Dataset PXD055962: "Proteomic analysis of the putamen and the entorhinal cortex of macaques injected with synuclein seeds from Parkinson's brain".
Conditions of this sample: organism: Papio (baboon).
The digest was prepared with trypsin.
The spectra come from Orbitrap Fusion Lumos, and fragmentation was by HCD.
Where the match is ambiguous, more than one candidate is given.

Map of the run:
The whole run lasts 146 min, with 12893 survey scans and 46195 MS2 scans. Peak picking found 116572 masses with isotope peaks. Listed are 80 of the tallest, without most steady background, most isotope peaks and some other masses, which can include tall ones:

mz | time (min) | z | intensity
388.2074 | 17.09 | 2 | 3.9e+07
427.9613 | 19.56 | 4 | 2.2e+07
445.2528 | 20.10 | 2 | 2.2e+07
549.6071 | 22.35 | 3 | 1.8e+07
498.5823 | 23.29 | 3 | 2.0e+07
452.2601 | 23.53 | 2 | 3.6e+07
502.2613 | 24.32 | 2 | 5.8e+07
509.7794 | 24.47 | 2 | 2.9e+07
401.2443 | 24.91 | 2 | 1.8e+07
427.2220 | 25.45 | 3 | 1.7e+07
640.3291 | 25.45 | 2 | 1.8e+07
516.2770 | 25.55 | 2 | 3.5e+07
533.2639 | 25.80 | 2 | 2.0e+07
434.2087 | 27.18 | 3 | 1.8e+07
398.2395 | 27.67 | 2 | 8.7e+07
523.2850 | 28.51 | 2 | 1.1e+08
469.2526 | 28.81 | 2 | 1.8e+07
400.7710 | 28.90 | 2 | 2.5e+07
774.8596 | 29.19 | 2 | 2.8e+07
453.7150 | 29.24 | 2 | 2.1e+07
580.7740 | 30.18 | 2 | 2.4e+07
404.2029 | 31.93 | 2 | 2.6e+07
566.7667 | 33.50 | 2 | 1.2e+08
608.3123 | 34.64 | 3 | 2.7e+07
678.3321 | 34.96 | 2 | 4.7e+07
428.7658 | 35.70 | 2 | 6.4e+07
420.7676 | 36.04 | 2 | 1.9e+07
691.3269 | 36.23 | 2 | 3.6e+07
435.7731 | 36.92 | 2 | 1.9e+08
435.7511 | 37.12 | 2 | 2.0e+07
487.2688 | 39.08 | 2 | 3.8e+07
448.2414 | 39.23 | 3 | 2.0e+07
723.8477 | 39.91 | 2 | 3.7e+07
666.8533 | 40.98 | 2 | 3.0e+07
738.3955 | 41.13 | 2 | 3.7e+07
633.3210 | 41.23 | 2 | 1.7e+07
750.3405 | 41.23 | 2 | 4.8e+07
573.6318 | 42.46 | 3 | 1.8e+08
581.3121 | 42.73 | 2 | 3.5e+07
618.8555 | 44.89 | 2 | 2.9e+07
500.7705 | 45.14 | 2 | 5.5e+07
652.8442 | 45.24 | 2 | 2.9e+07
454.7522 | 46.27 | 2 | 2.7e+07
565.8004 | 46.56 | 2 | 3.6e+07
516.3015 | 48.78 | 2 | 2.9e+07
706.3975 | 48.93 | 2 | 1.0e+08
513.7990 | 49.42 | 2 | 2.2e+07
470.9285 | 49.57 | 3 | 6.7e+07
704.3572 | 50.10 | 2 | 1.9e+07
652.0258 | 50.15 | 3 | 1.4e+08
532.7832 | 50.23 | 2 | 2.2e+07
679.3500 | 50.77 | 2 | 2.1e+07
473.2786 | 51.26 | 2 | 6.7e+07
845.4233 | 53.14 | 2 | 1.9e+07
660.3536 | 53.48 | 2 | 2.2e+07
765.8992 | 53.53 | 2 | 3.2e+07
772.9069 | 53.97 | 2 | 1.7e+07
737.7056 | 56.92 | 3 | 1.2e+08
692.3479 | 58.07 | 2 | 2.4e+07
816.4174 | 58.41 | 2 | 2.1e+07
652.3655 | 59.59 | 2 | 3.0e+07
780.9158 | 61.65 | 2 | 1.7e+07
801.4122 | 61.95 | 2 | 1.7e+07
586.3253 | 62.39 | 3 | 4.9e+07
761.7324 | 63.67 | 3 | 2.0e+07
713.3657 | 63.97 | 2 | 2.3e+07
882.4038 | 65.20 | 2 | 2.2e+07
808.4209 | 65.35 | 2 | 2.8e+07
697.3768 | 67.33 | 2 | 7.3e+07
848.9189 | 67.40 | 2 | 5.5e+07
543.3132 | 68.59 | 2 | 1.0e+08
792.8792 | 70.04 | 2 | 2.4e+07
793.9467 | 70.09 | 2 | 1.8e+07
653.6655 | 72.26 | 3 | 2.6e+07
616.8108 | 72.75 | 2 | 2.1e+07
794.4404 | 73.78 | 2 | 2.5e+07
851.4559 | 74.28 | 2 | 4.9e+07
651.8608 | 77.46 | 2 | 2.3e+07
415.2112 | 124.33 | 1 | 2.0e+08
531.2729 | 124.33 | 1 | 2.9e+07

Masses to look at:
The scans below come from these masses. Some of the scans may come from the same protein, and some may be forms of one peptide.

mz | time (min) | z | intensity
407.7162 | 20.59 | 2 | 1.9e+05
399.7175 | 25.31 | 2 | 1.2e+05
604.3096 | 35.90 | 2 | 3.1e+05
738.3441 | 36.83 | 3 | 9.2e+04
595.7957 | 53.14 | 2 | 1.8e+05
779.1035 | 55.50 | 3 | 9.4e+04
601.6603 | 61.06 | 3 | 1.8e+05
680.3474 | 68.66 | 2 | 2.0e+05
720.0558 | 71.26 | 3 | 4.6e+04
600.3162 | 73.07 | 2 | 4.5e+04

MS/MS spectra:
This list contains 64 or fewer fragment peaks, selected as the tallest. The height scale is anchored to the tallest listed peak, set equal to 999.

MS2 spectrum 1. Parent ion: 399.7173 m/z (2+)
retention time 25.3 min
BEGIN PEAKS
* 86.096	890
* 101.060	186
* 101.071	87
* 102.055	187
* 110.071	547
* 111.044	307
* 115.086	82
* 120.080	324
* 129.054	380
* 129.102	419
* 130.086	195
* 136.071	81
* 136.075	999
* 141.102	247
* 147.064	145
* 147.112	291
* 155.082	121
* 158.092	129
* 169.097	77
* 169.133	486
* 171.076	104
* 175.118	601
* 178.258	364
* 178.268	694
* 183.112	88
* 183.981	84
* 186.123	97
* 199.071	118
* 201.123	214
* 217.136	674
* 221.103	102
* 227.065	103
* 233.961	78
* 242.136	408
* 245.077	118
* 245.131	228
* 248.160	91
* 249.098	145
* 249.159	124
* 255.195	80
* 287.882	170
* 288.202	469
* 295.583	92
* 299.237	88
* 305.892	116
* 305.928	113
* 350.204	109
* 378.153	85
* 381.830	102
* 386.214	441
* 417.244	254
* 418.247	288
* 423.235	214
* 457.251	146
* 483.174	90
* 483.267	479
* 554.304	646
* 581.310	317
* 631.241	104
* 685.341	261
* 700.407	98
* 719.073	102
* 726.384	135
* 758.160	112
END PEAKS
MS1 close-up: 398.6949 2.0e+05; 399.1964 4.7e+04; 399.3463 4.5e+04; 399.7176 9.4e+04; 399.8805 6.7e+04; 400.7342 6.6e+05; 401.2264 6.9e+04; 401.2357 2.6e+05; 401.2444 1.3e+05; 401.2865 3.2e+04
Putative IDs: {"IMAPPGGR": "very strong"}
Source protein: Dihydropyrimidinase-related protein 4 (DPYSL4, A0A096NSV5, Papio anubis)
Interpreted peaks:
BEGIN PEAKS
* 86.096	890 imm(L/I)
* 101.060	186 ?
* 101.071	87 ?
* 102.055	187 ?
* 110.071	547 ?
* 111.044	307 ?
* 115.086	82 ?
* 120.080	324 ?
* 129.054	380 ?
* 129.102	419 ?
* 130.086	195 ?
* 136.071	81 ?
* 136.075	999 ?
* 141.102	247 ?
* 147.064	145 ?
* 147.112	291 ?
* 155.082	121 ?
* 158.092	129 y1-NH3
* 169.097	77 ?
* 169.133	486 ?
* 171.076	104 ?
* 175.118	601 y1
* 178.258	364 ?
* 178.268	694 ?
* 183.112	88 ?
* 183.981	84 ?
* 186.123	97 ?
* 199.071	118 ?
* 201.123	214 ?
* 217.136	674 a2
* 221.103	102 ?
* 227.065	103 ?
* 233.961	78 ?
* 242.136	408 y5 2+
* 245.077	118 ?
* 245.131	228 b2
* 248.160	91 ?
* 249.098	145 ?
* 249.159	124 ?
* 255.195	80 ?
* 287.882	170 ?
* 288.202	469 ?
* 295.583	92 ?
* 299.237	88 ?
* 305.892	116 ?
* 305.928	113 ?
* 350.204	109 ?
* 378.153	85 ?
* 381.830	102 ?
* 386.214	441 y4
* 417.244	254 ?
* 418.247	288 ?
* 423.235	214 ?
* 457.251	146 ?
* 483.174	90 ?
* 483.267	479 y5
* 554.304	646 y6
* 581.310	317 ?
* 631.241	104 ?
* 685.341	261 y7
* 700.407	98 ?
* 719.073	102 ?
* 726.384	135 ?
* 758.160	112 ?
END PEAKS

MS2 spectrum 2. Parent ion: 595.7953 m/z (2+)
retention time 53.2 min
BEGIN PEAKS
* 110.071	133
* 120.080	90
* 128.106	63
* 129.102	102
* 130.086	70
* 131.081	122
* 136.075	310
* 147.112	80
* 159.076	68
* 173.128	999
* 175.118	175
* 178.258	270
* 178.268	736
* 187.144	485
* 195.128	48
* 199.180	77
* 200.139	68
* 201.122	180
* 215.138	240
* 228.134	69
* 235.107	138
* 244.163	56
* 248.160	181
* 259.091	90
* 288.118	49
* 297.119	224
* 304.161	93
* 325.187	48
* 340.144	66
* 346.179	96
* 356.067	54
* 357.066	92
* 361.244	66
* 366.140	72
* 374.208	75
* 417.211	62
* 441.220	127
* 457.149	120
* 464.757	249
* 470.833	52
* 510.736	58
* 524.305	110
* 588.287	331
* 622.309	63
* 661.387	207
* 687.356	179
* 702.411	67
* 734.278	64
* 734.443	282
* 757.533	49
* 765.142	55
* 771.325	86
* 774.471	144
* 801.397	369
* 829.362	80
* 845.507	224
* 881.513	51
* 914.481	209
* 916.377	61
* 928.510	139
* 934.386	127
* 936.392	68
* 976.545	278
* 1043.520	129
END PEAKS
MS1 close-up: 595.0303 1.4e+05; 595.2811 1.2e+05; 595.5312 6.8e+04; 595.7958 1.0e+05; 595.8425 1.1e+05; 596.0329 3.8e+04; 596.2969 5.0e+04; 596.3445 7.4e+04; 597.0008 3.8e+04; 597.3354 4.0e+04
Putative IDs: {"[Gln->pyro-Glu]-QANC[Carbamidomethyl]PLYITK": "strong"}
Source protein: Dihydropyrimidinase-related protein 4 (DPYSL4, A0A096NSV5, Papio anubis)
Interpreted peaks:
BEGIN PEAKS
* 110.071	133 ?
* 120.080	90 ?
* 128.106	63 ?
* 129.102	102 y1-H2O
* 130.086	70 y1-NH3
* 131.081	122 ?
* 136.075	310 imm(Y)
* 147.112	80 y1
* 159.076	68 ?
* 173.128	999 ?
* 175.118	175 ?
* 178.258	270 ?
* 178.268	736 ?
* 187.144	485 ?
* 195.128	48 ?
* 199.180	77 ?
* 200.139	68 ?
* 201.122	180 ?
* 215.138	240 ?
* 228.134	69 ?
* 235.107	138 ?
* 244.163	56 ?
* 248.160	181 y2
* 259.091	90 ?
* 288.118	49 ?
* 297.119	224 b3
* 304.161	93 ?
* 325.187	48 ?
* 340.144	66 ?
* 346.179	96 ?
* 356.067	54 ?
* 357.066	92 ?
* 361.244	66 y3
* 366.140	72 ?
* 374.208	75 ?
* 417.211	62 ?
* 441.220	127 ?
* 457.149	120 b4
* 464.757	249 ?
* 470.833	52 ?
* 510.736	58 ?
* 524.305	110 y4
* 588.287	331 ?
* 622.309	63 ?
* 661.387	207 ?
* 687.356	179 ?
* 702.411	67 ?
* 734.278	64 ?
* 734.443	282 y6
* 757.533	49 ?
* 765.142	55 ?
* 771.325	86 ?
* 774.471	144 ?
* 801.397	369 ?
* 829.362	80 ?
* 845.507	224 ?
* 881.513	51 ?
* 914.481	209 ?
* 916.377	61 ?
* 928.510	139 ?
* 934.386	127 ?
* 936.392	68 ?
* 976.545	278 ?
* 1043.520	129 ?
END PEAKS
Probable second peptide in the scan: TLMALGSVAVTK (2+, m/z 595.84): b2 = 215.138, b3 = 346.179, y7 = 661.387, y8 = 774.471, y9 = 845.507, y10 = 976.545

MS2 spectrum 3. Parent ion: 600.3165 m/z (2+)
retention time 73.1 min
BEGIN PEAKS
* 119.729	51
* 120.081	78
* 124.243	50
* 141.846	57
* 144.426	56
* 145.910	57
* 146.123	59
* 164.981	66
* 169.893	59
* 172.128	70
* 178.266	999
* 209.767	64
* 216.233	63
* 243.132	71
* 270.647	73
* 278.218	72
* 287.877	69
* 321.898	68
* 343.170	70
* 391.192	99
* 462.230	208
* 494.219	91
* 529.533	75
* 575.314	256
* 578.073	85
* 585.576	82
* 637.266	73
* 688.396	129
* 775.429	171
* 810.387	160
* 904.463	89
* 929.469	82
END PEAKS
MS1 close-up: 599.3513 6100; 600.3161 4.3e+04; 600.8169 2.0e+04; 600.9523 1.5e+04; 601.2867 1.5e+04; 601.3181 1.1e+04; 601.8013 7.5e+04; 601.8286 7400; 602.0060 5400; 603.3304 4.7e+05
Putative IDs: {"[Gln->pyro-Glu]-QALESILASER": "very strong"}
Source protein: RAB3 GTPase activating non-catalytic protein subunit 2 (RAB3GAP2, A0A096MSR7, Papio anubis)
Interpreted peaks:
BEGIN PEAKS
* 119.729	51 ?
* 120.081	78 ?
* 124.243	50 ?
* 141.846	57 ?
* 144.426	56 ?
* 145.910	57 ?
* 146.123	59 ?
* 164.981	66 ?
* 169.893	59 ?
* 172.128	70 ?
* 178.266	999 ?
* 209.767	64 ?
* 216.233	63 ?
* 243.132	71 ?
* 270.647	73 ?
* 278.218	72 ?
* 287.877	69 ?
* 321.898	68 ?
* 343.170	70 ?
* 391.192	99 y3
* 462.230	208 y4
* 494.219	91 b5-H2O
* 529.533	75 ?
* 575.314	256 y5
* 578.073	85 ?
* 585.576	82 ?
* 637.266	73 ?
* 688.396	129 y6
* 775.429	171 y7
* 810.387	160 ?
* 904.463	89 y8
* 929.469	82 ?
END PEAKS

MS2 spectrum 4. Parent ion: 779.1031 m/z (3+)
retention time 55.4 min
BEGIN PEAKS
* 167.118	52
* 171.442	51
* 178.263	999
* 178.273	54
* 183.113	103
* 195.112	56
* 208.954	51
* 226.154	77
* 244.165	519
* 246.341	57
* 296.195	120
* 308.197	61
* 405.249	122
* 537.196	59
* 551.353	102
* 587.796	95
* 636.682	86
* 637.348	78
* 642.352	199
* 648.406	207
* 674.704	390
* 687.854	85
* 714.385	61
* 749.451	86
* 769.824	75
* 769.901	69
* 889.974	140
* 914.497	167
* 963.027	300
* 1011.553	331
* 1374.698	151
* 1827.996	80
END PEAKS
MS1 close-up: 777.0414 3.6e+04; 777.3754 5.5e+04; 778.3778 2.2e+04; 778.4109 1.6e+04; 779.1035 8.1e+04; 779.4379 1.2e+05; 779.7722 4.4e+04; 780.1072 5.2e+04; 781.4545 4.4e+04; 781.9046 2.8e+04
Putative IDs: {"VTIPPPSSSVAISNHVTPPPIPK": "strong"}
Source protein: Adaptin ear-binding coat-associated protein 1 (NECAP1, A0A096N505, Papio anubis)
Interpreted peaks:
BEGIN PEAKS
* 167.118	52 ?
* 171.442	51 ?
* 178.263	999 ?
* 178.273	54 ?
* 183.113	103 b2-H2O
* 195.112	56 ?
* 208.954	51 ?
* 226.154	77 y2-H2O
* 244.165	519 y2
* 246.341	57 ?
* 296.195	120 b3-H2O
* 308.197	61 internal IPP
* 405.249	122 internal IPPP
* 537.196	59 ?
* 551.353	102 y5
* 587.796	95 ?
* 636.682	86 ?
* 637.348	78 ?
* 642.352	199 ?
* 648.406	207 y6
* 674.704	390 y20 3+
* 687.854	85 ?
* 714.385	61 ?
* 749.451	86 y7
* 769.824	75 ?
* 769.901	69 ?
* 889.974	140 ?
* 914.497	167 y18 2+
* 963.027	300 y19 2+
* 1011.553	331 y20 2+
* 1374.698	151 ?
* 1827.996	80 y18
END PEAKS

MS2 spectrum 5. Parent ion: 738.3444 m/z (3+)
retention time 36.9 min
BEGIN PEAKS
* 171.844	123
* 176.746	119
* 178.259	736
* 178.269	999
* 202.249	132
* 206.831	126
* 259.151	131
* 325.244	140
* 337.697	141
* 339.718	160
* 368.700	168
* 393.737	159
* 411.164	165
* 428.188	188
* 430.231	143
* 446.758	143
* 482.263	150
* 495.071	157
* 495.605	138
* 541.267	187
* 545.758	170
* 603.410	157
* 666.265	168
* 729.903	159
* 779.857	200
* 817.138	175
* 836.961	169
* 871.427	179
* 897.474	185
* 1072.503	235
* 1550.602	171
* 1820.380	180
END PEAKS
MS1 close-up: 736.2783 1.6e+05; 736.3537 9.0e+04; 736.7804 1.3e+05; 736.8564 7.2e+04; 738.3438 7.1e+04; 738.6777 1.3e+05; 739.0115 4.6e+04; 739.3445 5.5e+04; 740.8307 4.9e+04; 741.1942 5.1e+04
Putative IDs: {"NAQNINPSSSQNSQNFATYK": "strong"}
Source protein: Glutamate receptor (GRIA2, A0A2I3LN27, Papio anubis)
Interpreted peaks:
BEGIN PEAKS
* 171.844	123 ?
* 176.746	119 ?
* 178.259	736 ?
* 178.269	999 ?
* 202.249	132 ?
* 206.831	126 ?
* 259.151	131 ?
* 325.244	140 ?
* 337.697	141 ?
* 339.718	160 ?
* 368.700	168 ?
* 393.737	159 ?
* 411.164	165 b4-NH3
* 428.188	188 b4
* 430.231	143 ?
* 446.758	143 ?
* 482.263	150 y4
* 495.071	157 ?
* 495.605	138 ?
* 541.267	187 b5
* 545.758	170 ?
* 603.410	157 ?
* 666.265	168 ?
* 729.903	159 ?
* 779.857	200 y14 2+
* 817.138	175 ?
* 836.961	169 ?
* 871.427	179 y7
* 897.474	185 ?
* 1072.503	235 y9
* 1550.602	171 ?
* 1820.380	180 ?
END PEAKS

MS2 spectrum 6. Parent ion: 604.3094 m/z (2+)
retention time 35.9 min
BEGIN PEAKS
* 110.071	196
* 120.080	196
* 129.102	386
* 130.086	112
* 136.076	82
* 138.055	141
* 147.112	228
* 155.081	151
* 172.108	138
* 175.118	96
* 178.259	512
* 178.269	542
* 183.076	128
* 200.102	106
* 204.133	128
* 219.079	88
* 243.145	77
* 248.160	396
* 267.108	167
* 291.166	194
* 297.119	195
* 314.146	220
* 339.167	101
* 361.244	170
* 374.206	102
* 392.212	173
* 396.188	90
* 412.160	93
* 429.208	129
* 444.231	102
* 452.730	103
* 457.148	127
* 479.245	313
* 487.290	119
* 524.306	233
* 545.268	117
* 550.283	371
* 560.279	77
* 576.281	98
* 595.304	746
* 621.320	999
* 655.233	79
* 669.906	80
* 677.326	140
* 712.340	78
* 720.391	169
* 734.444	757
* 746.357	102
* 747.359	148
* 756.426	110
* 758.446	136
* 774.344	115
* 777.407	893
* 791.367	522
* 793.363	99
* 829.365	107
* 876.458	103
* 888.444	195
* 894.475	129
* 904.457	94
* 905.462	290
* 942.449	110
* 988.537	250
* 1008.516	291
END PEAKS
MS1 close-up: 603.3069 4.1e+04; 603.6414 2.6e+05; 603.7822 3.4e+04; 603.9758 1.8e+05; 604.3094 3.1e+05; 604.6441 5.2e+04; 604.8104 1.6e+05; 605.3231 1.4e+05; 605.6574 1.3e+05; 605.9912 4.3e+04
Against scan 2, the neutral mass is about 17.03 Da heavier. Recurring here: scan 2's y1, y2, y3, y4 and y6. Shifted by that mass: scan 2's b3 to 314.146.
Putative IDs: {"QANC[Carbamidomethyl]PLYITK": "very strong"}
Source protein: Dihydropyrimidinase-related protein 4 (DPYSL4, A0A096NSV5, Papio anubis)
Interpreted peaks:
BEGIN PEAKS
* 110.071	196 ?
* 120.080	196 ?
* 129.102	386 y1-H2O
* 130.086	112 y1-NH3
* 136.076	82 imm(Y)
* 138.055	141 ?
* 147.112	228 y1
* 155.081	151 ?
* 172.108	138 a2
* 175.118	96 ?
* 178.259	512 ?
* 178.269	542 ?
* 183.076	128 b2-NH3
* 200.102	106 b2
* 204.133	128 ?
* 219.079	88 ?
* 243.145	77 ?
* 248.160	396 y2
* 267.108	167 ?
* 291.166	194 ?
* 297.119	195 b3-NH3
* 314.146	220 b3
* 339.167	101 ?
* 361.244	170 y3
* 374.206	102 internal PLY
* 392.212	173 ?
* 396.188	90 ?
* 412.160	93 ?
* 429.208	129 ?
* 444.231	102 ?
* 452.730	103 ?
* 457.148	127 b4-NH3
* 479.245	313 ?
* 487.290	119 internal PLYI
* 524.306	233 y4
* 545.268	117 ?
* 550.283	371 ?
* 560.279	77 ?
* 576.281	98 ?
* 595.304	746 precursor-H2O 2+
* 621.320	999 ?
* 655.233	79 ?
* 669.906	80 ?
* 677.326	140 ?
* 712.340	78 ?
* 720.391	169 ?
* 734.444	757 y6
* 746.357	102 ?
* 747.359	148 ?
* 756.426	110 ?
* 758.446	136 ?
* 774.344	115 ?
* 777.407	893 ?
* 791.367	522 ?
* 793.363	99 ?
* 829.365	107 b7-H2O
* 876.458	103 y7-H2O
* 888.444	195 ?
* 894.475	129 y7
* 904.457	94 ?
* 905.462	290 ?
* 942.449	110 b8-H2O
* 988.537	250 ?
* 1008.516	291 y8
END PEAKS

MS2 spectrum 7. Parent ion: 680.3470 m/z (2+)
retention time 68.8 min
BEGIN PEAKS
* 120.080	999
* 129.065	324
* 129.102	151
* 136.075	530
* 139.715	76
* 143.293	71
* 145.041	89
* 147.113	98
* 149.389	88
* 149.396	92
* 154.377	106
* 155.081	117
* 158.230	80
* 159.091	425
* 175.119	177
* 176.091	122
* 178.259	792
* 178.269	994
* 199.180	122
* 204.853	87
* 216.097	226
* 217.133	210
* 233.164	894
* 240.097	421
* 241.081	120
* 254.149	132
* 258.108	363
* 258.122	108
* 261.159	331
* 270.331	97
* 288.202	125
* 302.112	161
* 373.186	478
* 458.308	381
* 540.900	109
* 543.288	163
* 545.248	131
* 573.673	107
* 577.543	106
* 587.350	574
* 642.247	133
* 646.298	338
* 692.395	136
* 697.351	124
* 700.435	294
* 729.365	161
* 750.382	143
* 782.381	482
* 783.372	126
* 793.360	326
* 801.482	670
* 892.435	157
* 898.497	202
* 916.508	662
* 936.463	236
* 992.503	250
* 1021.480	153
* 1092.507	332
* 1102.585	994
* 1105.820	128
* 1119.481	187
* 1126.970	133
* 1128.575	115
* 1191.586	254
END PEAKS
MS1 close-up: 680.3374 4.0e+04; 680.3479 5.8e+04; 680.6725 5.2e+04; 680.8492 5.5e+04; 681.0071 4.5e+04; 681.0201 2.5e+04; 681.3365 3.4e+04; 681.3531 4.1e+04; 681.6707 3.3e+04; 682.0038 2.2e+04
Putative IDs: {"EQWDTIEGLIR": "very strong"}
Source protein: 2,4-dienoyl-CoA reductase [(3E)-enoyl-CoA-producing], mitochondrial (DECR1, A0A2I3LF10, Papio anubis)
Interpreted peaks:
BEGIN PEAKS
* 120.080	999 ?
* 129.065	324 ?
* 129.102	151 ?
* 136.075	530 ?
* 139.715	76 ?
* 143.293	71 ?
* 145.041	89 ?
* 147.113	98 ?
* 149.389	88 ?
* 149.396	92 ?
* 154.377	106 ?
* 155.081	117 ?
* 158.230	80 ?
* 159.091	425 imm(W)
* 175.119	177 y1
* 176.091	122 ?
* 178.259	792 ?
* 178.269	994 ?
* 199.180	122 ?
* 204.853	87 ?
* 216.097	226 ?
* 217.133	210 ?
* 233.164	894 ?
* 240.097	421 b2-H2O
* 241.081	120 b2-NH3
* 254.149	132 ?
* 258.108	363 b2
* 258.122	108 ?
* 261.159	331 ?
* 270.331	97 ?
* 288.202	125 y2
* 302.112	161 ?
* 373.186	478 ?
* 458.308	381 y4
* 540.900	109 ?
* 543.288	163 y9-NH3 2+
* 545.248	131 ?
* 573.673	107 ?
* 577.543	106 ?
* 587.350	574 y5
* 642.247	133 b5-H2O
* 646.298	338 ?
* 692.395	136 ?
* 697.351	124 ?
* 700.435	294 y6
* 729.365	161 ?
* 750.382	143 ?
* 782.381	482 ?
* 783.372	126 ?
* 793.360	326 ?
* 801.482	670 y7
* 892.435	157 ?
* 898.497	202 y8-H2O
* 916.508	662 y8
* 936.463	236 ?
* 992.503	250 ?
* 1021.480	153 ?
* 1092.507	332 ?
* 1102.585	994 y9
* 1105.820	128 ?
* 1119.481	187 ?
* 1126.970	133 ?
* 1128.575	115 ?
* 1191.586	254 ?
END PEAKS
Probable second peptide in the scan: FLSQPFQVAEVFTGHM[Oxidation]GK (3+, m/z 680.34): y1 = 147.113, b2 = 261.159, y5 = 545.248, y6 = 646.298, y7 = 793.360, y8 = 892.435, y9 = 1021.480, y10 = 1092.507, y11 = 1191.586

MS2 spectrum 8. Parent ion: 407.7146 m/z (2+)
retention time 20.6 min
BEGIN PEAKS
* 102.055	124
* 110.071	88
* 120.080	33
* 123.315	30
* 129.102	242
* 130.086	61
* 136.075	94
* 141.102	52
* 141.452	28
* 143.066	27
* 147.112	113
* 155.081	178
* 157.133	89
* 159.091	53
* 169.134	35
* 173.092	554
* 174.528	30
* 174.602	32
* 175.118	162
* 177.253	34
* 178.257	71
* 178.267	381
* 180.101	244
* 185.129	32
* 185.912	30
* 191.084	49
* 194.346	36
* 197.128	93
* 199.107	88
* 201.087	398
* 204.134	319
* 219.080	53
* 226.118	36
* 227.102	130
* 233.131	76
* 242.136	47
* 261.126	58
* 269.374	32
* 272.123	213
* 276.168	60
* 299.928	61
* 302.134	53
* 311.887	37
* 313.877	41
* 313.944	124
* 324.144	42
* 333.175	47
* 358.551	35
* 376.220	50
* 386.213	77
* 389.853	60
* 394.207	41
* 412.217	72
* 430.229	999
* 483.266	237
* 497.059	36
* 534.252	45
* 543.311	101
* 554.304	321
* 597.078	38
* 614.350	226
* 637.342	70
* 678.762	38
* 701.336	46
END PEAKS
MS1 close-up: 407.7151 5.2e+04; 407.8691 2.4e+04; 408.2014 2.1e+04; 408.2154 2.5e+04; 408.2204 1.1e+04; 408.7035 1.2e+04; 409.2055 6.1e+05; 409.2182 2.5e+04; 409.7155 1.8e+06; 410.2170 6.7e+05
Against scan 1, this peptide measures about 15.99 Da heavier. The peaks in common include scan 1's y1, y4, y5, y5 2+ and y6. Shifted by that mass: scan 1's b2 to 261.126, y7 to 701.336.
Putative IDs: {"IM[Oxidation]APPGGR": "strong"}
Source protein: Dihydropyrimidinase-related protein 4 (DPYSL4, A0A096NSV5, Papio anubis)
Interpreted peaks:
BEGIN PEAKS
* 102.055	124 ?
* 110.071	88 ?
* 120.080	33 ?
* 123.315	30 ?
* 129.102	242 ?
* 130.086	61 ?
* 136.075	94 ?
* 141.102	52 ?
* 141.452	28 ?
* 143.066	27 ?
* 147.112	113 ?
* 155.081	178 ?
* 157.133	89 ?
* 159.091	53 ?
* 169.134	35 ?
* 173.092	554 ?
* 174.528	30 ?
* 174.602	32 ?
* 175.118	162 y1
* 177.253	34 ?
* 178.257	71 ?
* 178.267	381 ?
* 180.101	244 ?
* 185.129	32 ?
* 185.912	30 ?
* 191.084	49 ?
* 194.346	36 ?
* 197.128	93 b2-CH4SO
* 199.107	88 ?
* 201.087	398 ?
* 204.134	319 ?
* 219.080	53 ?
* 226.118	36 ?
* 227.102	130 ?
* 233.131	76 a2
* 242.136	47 y5 2+
* 261.126	58 b2
* 269.374	32 ?
* 272.123	213 ?
* 276.168	60 ?
* 299.928	61 ?
* 302.134	53 ?
* 311.887	37 ?
* 313.877	41 ?
* 313.944	124 ?
* 324.144	42 ?
* 333.175	47 ?
* 358.551	35 ?
* 376.220	50 ?
* 386.213	77 y4
* 389.853	60 ?
* 394.207	41 ?
* 412.217	72 ?
* 430.229	999 ?
* 483.266	237 y5
* 497.059	36 ?
* 534.252	45 ?
* 543.311	101 ?
* 554.304	321 y6
* 597.078	38 ?
* 614.350	226 ?
* 637.342	70 y7-CH4SO
* 678.762	38 ?
* 701.336	46 y7
END PEAKS
Probable second peptide in the scan: AEAIPEGK (2+, m/z 407.72): y1 = 147.112, b2 = 201.087, y2 = 204.134, b3 = 272.123, y3 = 333.175, y4 = 430.229, y5 = 543.311, y6 = 614.350

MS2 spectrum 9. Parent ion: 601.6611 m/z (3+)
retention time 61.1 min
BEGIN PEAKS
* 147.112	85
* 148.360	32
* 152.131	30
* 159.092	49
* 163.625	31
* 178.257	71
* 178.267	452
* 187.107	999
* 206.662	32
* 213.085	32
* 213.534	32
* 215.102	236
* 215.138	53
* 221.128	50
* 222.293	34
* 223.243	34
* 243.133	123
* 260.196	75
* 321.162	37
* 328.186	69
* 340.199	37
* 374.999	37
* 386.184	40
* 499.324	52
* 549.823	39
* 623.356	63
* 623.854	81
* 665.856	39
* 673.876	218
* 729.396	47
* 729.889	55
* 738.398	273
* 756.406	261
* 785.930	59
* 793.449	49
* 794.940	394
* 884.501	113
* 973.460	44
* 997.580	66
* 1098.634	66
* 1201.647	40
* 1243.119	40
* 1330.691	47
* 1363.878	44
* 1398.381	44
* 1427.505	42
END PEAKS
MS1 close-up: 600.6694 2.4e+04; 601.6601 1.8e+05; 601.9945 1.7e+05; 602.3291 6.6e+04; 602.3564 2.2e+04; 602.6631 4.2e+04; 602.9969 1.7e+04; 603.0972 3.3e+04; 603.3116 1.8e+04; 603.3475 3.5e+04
Putative IDs: {"DVLETFTIKPC[Carbamidomethyl]PAAIK": "very strong"}
Source protein: Tetraspanin (CD9, A0A2I3N1K6, Papio anubis)
Interpreted peaks:
BEGIN PEAKS
* 147.112	85 y1
* 148.360	32 ?
* 152.131	30 ?
* 159.092	49 ?
* 163.625	31 ?
* 178.257	71 ?
* 178.267	452 ?
* 187.107	999 a2
* 206.662	32 ?
* 213.085	32 ?
* 213.534	32 ?
* 215.102	236 b2
* 215.138	53 internal TI
* 221.128	50 ?
* 222.293	34 ?
* 223.243	34 ?
* 243.133	123 internal LE
* 260.196	75 y2
* 321.162	37 ?
* 328.186	69 b3
* 340.199	37 ?
* 374.999	37 ?
* 386.184	40 internal KPC[Carbamidomethyl]
* 499.324	52 y5
* 549.823	39 y10 2+
* 623.356	63 y11 2+
* 623.854	81 y11 2+ iso1
* 665.856	39 ?
* 673.876	218 y12 2+
* 729.396	47 y13-H2O 2+
* 729.889	55 y13-NH3 2+
* 738.398	273 y13 2+
* 756.406	261 y7
* 785.930	59 y14-H2O 2+
* 793.449	49 ?
* 794.940	394 y14 2+
* 884.501	113 y8
* 973.460	44 ?
* 997.580	66 y9
* 1098.634	66 y10
* 1201.647	40 ?
* 1243.119	40 ?
* 1330.691	47 ?
* 1363.878	44 ?
* 1398.381	44 ?
* 1427.505	42 ?
END PEAKS

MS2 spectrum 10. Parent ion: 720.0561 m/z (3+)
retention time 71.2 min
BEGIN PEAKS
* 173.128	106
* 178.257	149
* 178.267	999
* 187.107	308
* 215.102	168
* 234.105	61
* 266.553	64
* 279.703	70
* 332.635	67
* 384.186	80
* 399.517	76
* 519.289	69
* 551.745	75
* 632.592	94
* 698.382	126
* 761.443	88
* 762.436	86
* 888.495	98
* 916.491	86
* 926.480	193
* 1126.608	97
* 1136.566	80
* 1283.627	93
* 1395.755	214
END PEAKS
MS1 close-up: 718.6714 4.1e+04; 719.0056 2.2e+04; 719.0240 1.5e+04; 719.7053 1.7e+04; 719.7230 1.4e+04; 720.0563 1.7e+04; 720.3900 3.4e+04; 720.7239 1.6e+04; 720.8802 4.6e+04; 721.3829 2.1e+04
Putative IDs: {"DVLGYSKPPEALQLMQQLK": "weak"}
Source protein: D-2-hydroxyglutarate dehydrogenase, mitochondrial (D2HGDH, A0A096N2N2, Papio anubis), if the peptide is right
Interpreted peaks:
BEGIN PEAKS
* 173.128	106 ?
* 178.257	149 ?
* 178.267	999 ?
* 187.107	308 a2
* 215.102	168 b2
* 234.105	61 ?
* 266.553	64 ?
* 279.703	70 ?
* 332.635	67 ?
* 384.186	80 ?
* 399.517	76 ?
* 519.289	69 ?
* 551.745	75 ?
* 632.592	94 ?
* 698.382	126 y12 2+
* 761.443	88 ?
* 762.436	86 y13 2+
* 888.495	98 y7
* 916.491	86 ?
* 926.480	193 ?
* 1126.608	97 ?
* 1136.566	80 ?
* 1283.627	93 ?
* 1395.755	214 y12
END PEAKS

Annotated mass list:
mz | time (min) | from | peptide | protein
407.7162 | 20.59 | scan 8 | IM[Oxidation]APPGGR | DPYSL4
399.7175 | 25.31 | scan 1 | IMAPPGGR | DPYSL4
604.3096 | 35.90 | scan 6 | QANC[Carbamidomethyl]PLYITK | DPYSL4
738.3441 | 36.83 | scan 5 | NAQNINPSSSQNSQNFATYK | GRIA2
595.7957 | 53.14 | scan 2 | [Gln->pyro-Glu]-QANC[Carbamidomethyl]PLYITK | DPYSL4
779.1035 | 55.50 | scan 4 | VTIPPPSSSVAISNHVTPPPIPK | NECAP1
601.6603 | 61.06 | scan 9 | DVLETFTIKPC[Carbamidomethyl]PAAIK | CD9
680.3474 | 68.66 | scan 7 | EQWDTIEGLIR | DECR1
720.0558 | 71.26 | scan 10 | DVLGYSKPPEALQLMQQLK (uncertain) | D2HGDH, if the peptide is right
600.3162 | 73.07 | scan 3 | [Gln->pyro-Glu]-QALESILASER | RAB3GAP2

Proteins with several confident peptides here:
- Scans 1, 2, 6 and 8: 2 peptides of Dihydropyrimidinase-related protein 4 (DPYSL4, A0A096NSV5, Papio anubis). These scans cover residues 245-254 and 558-565 of its 572 residues.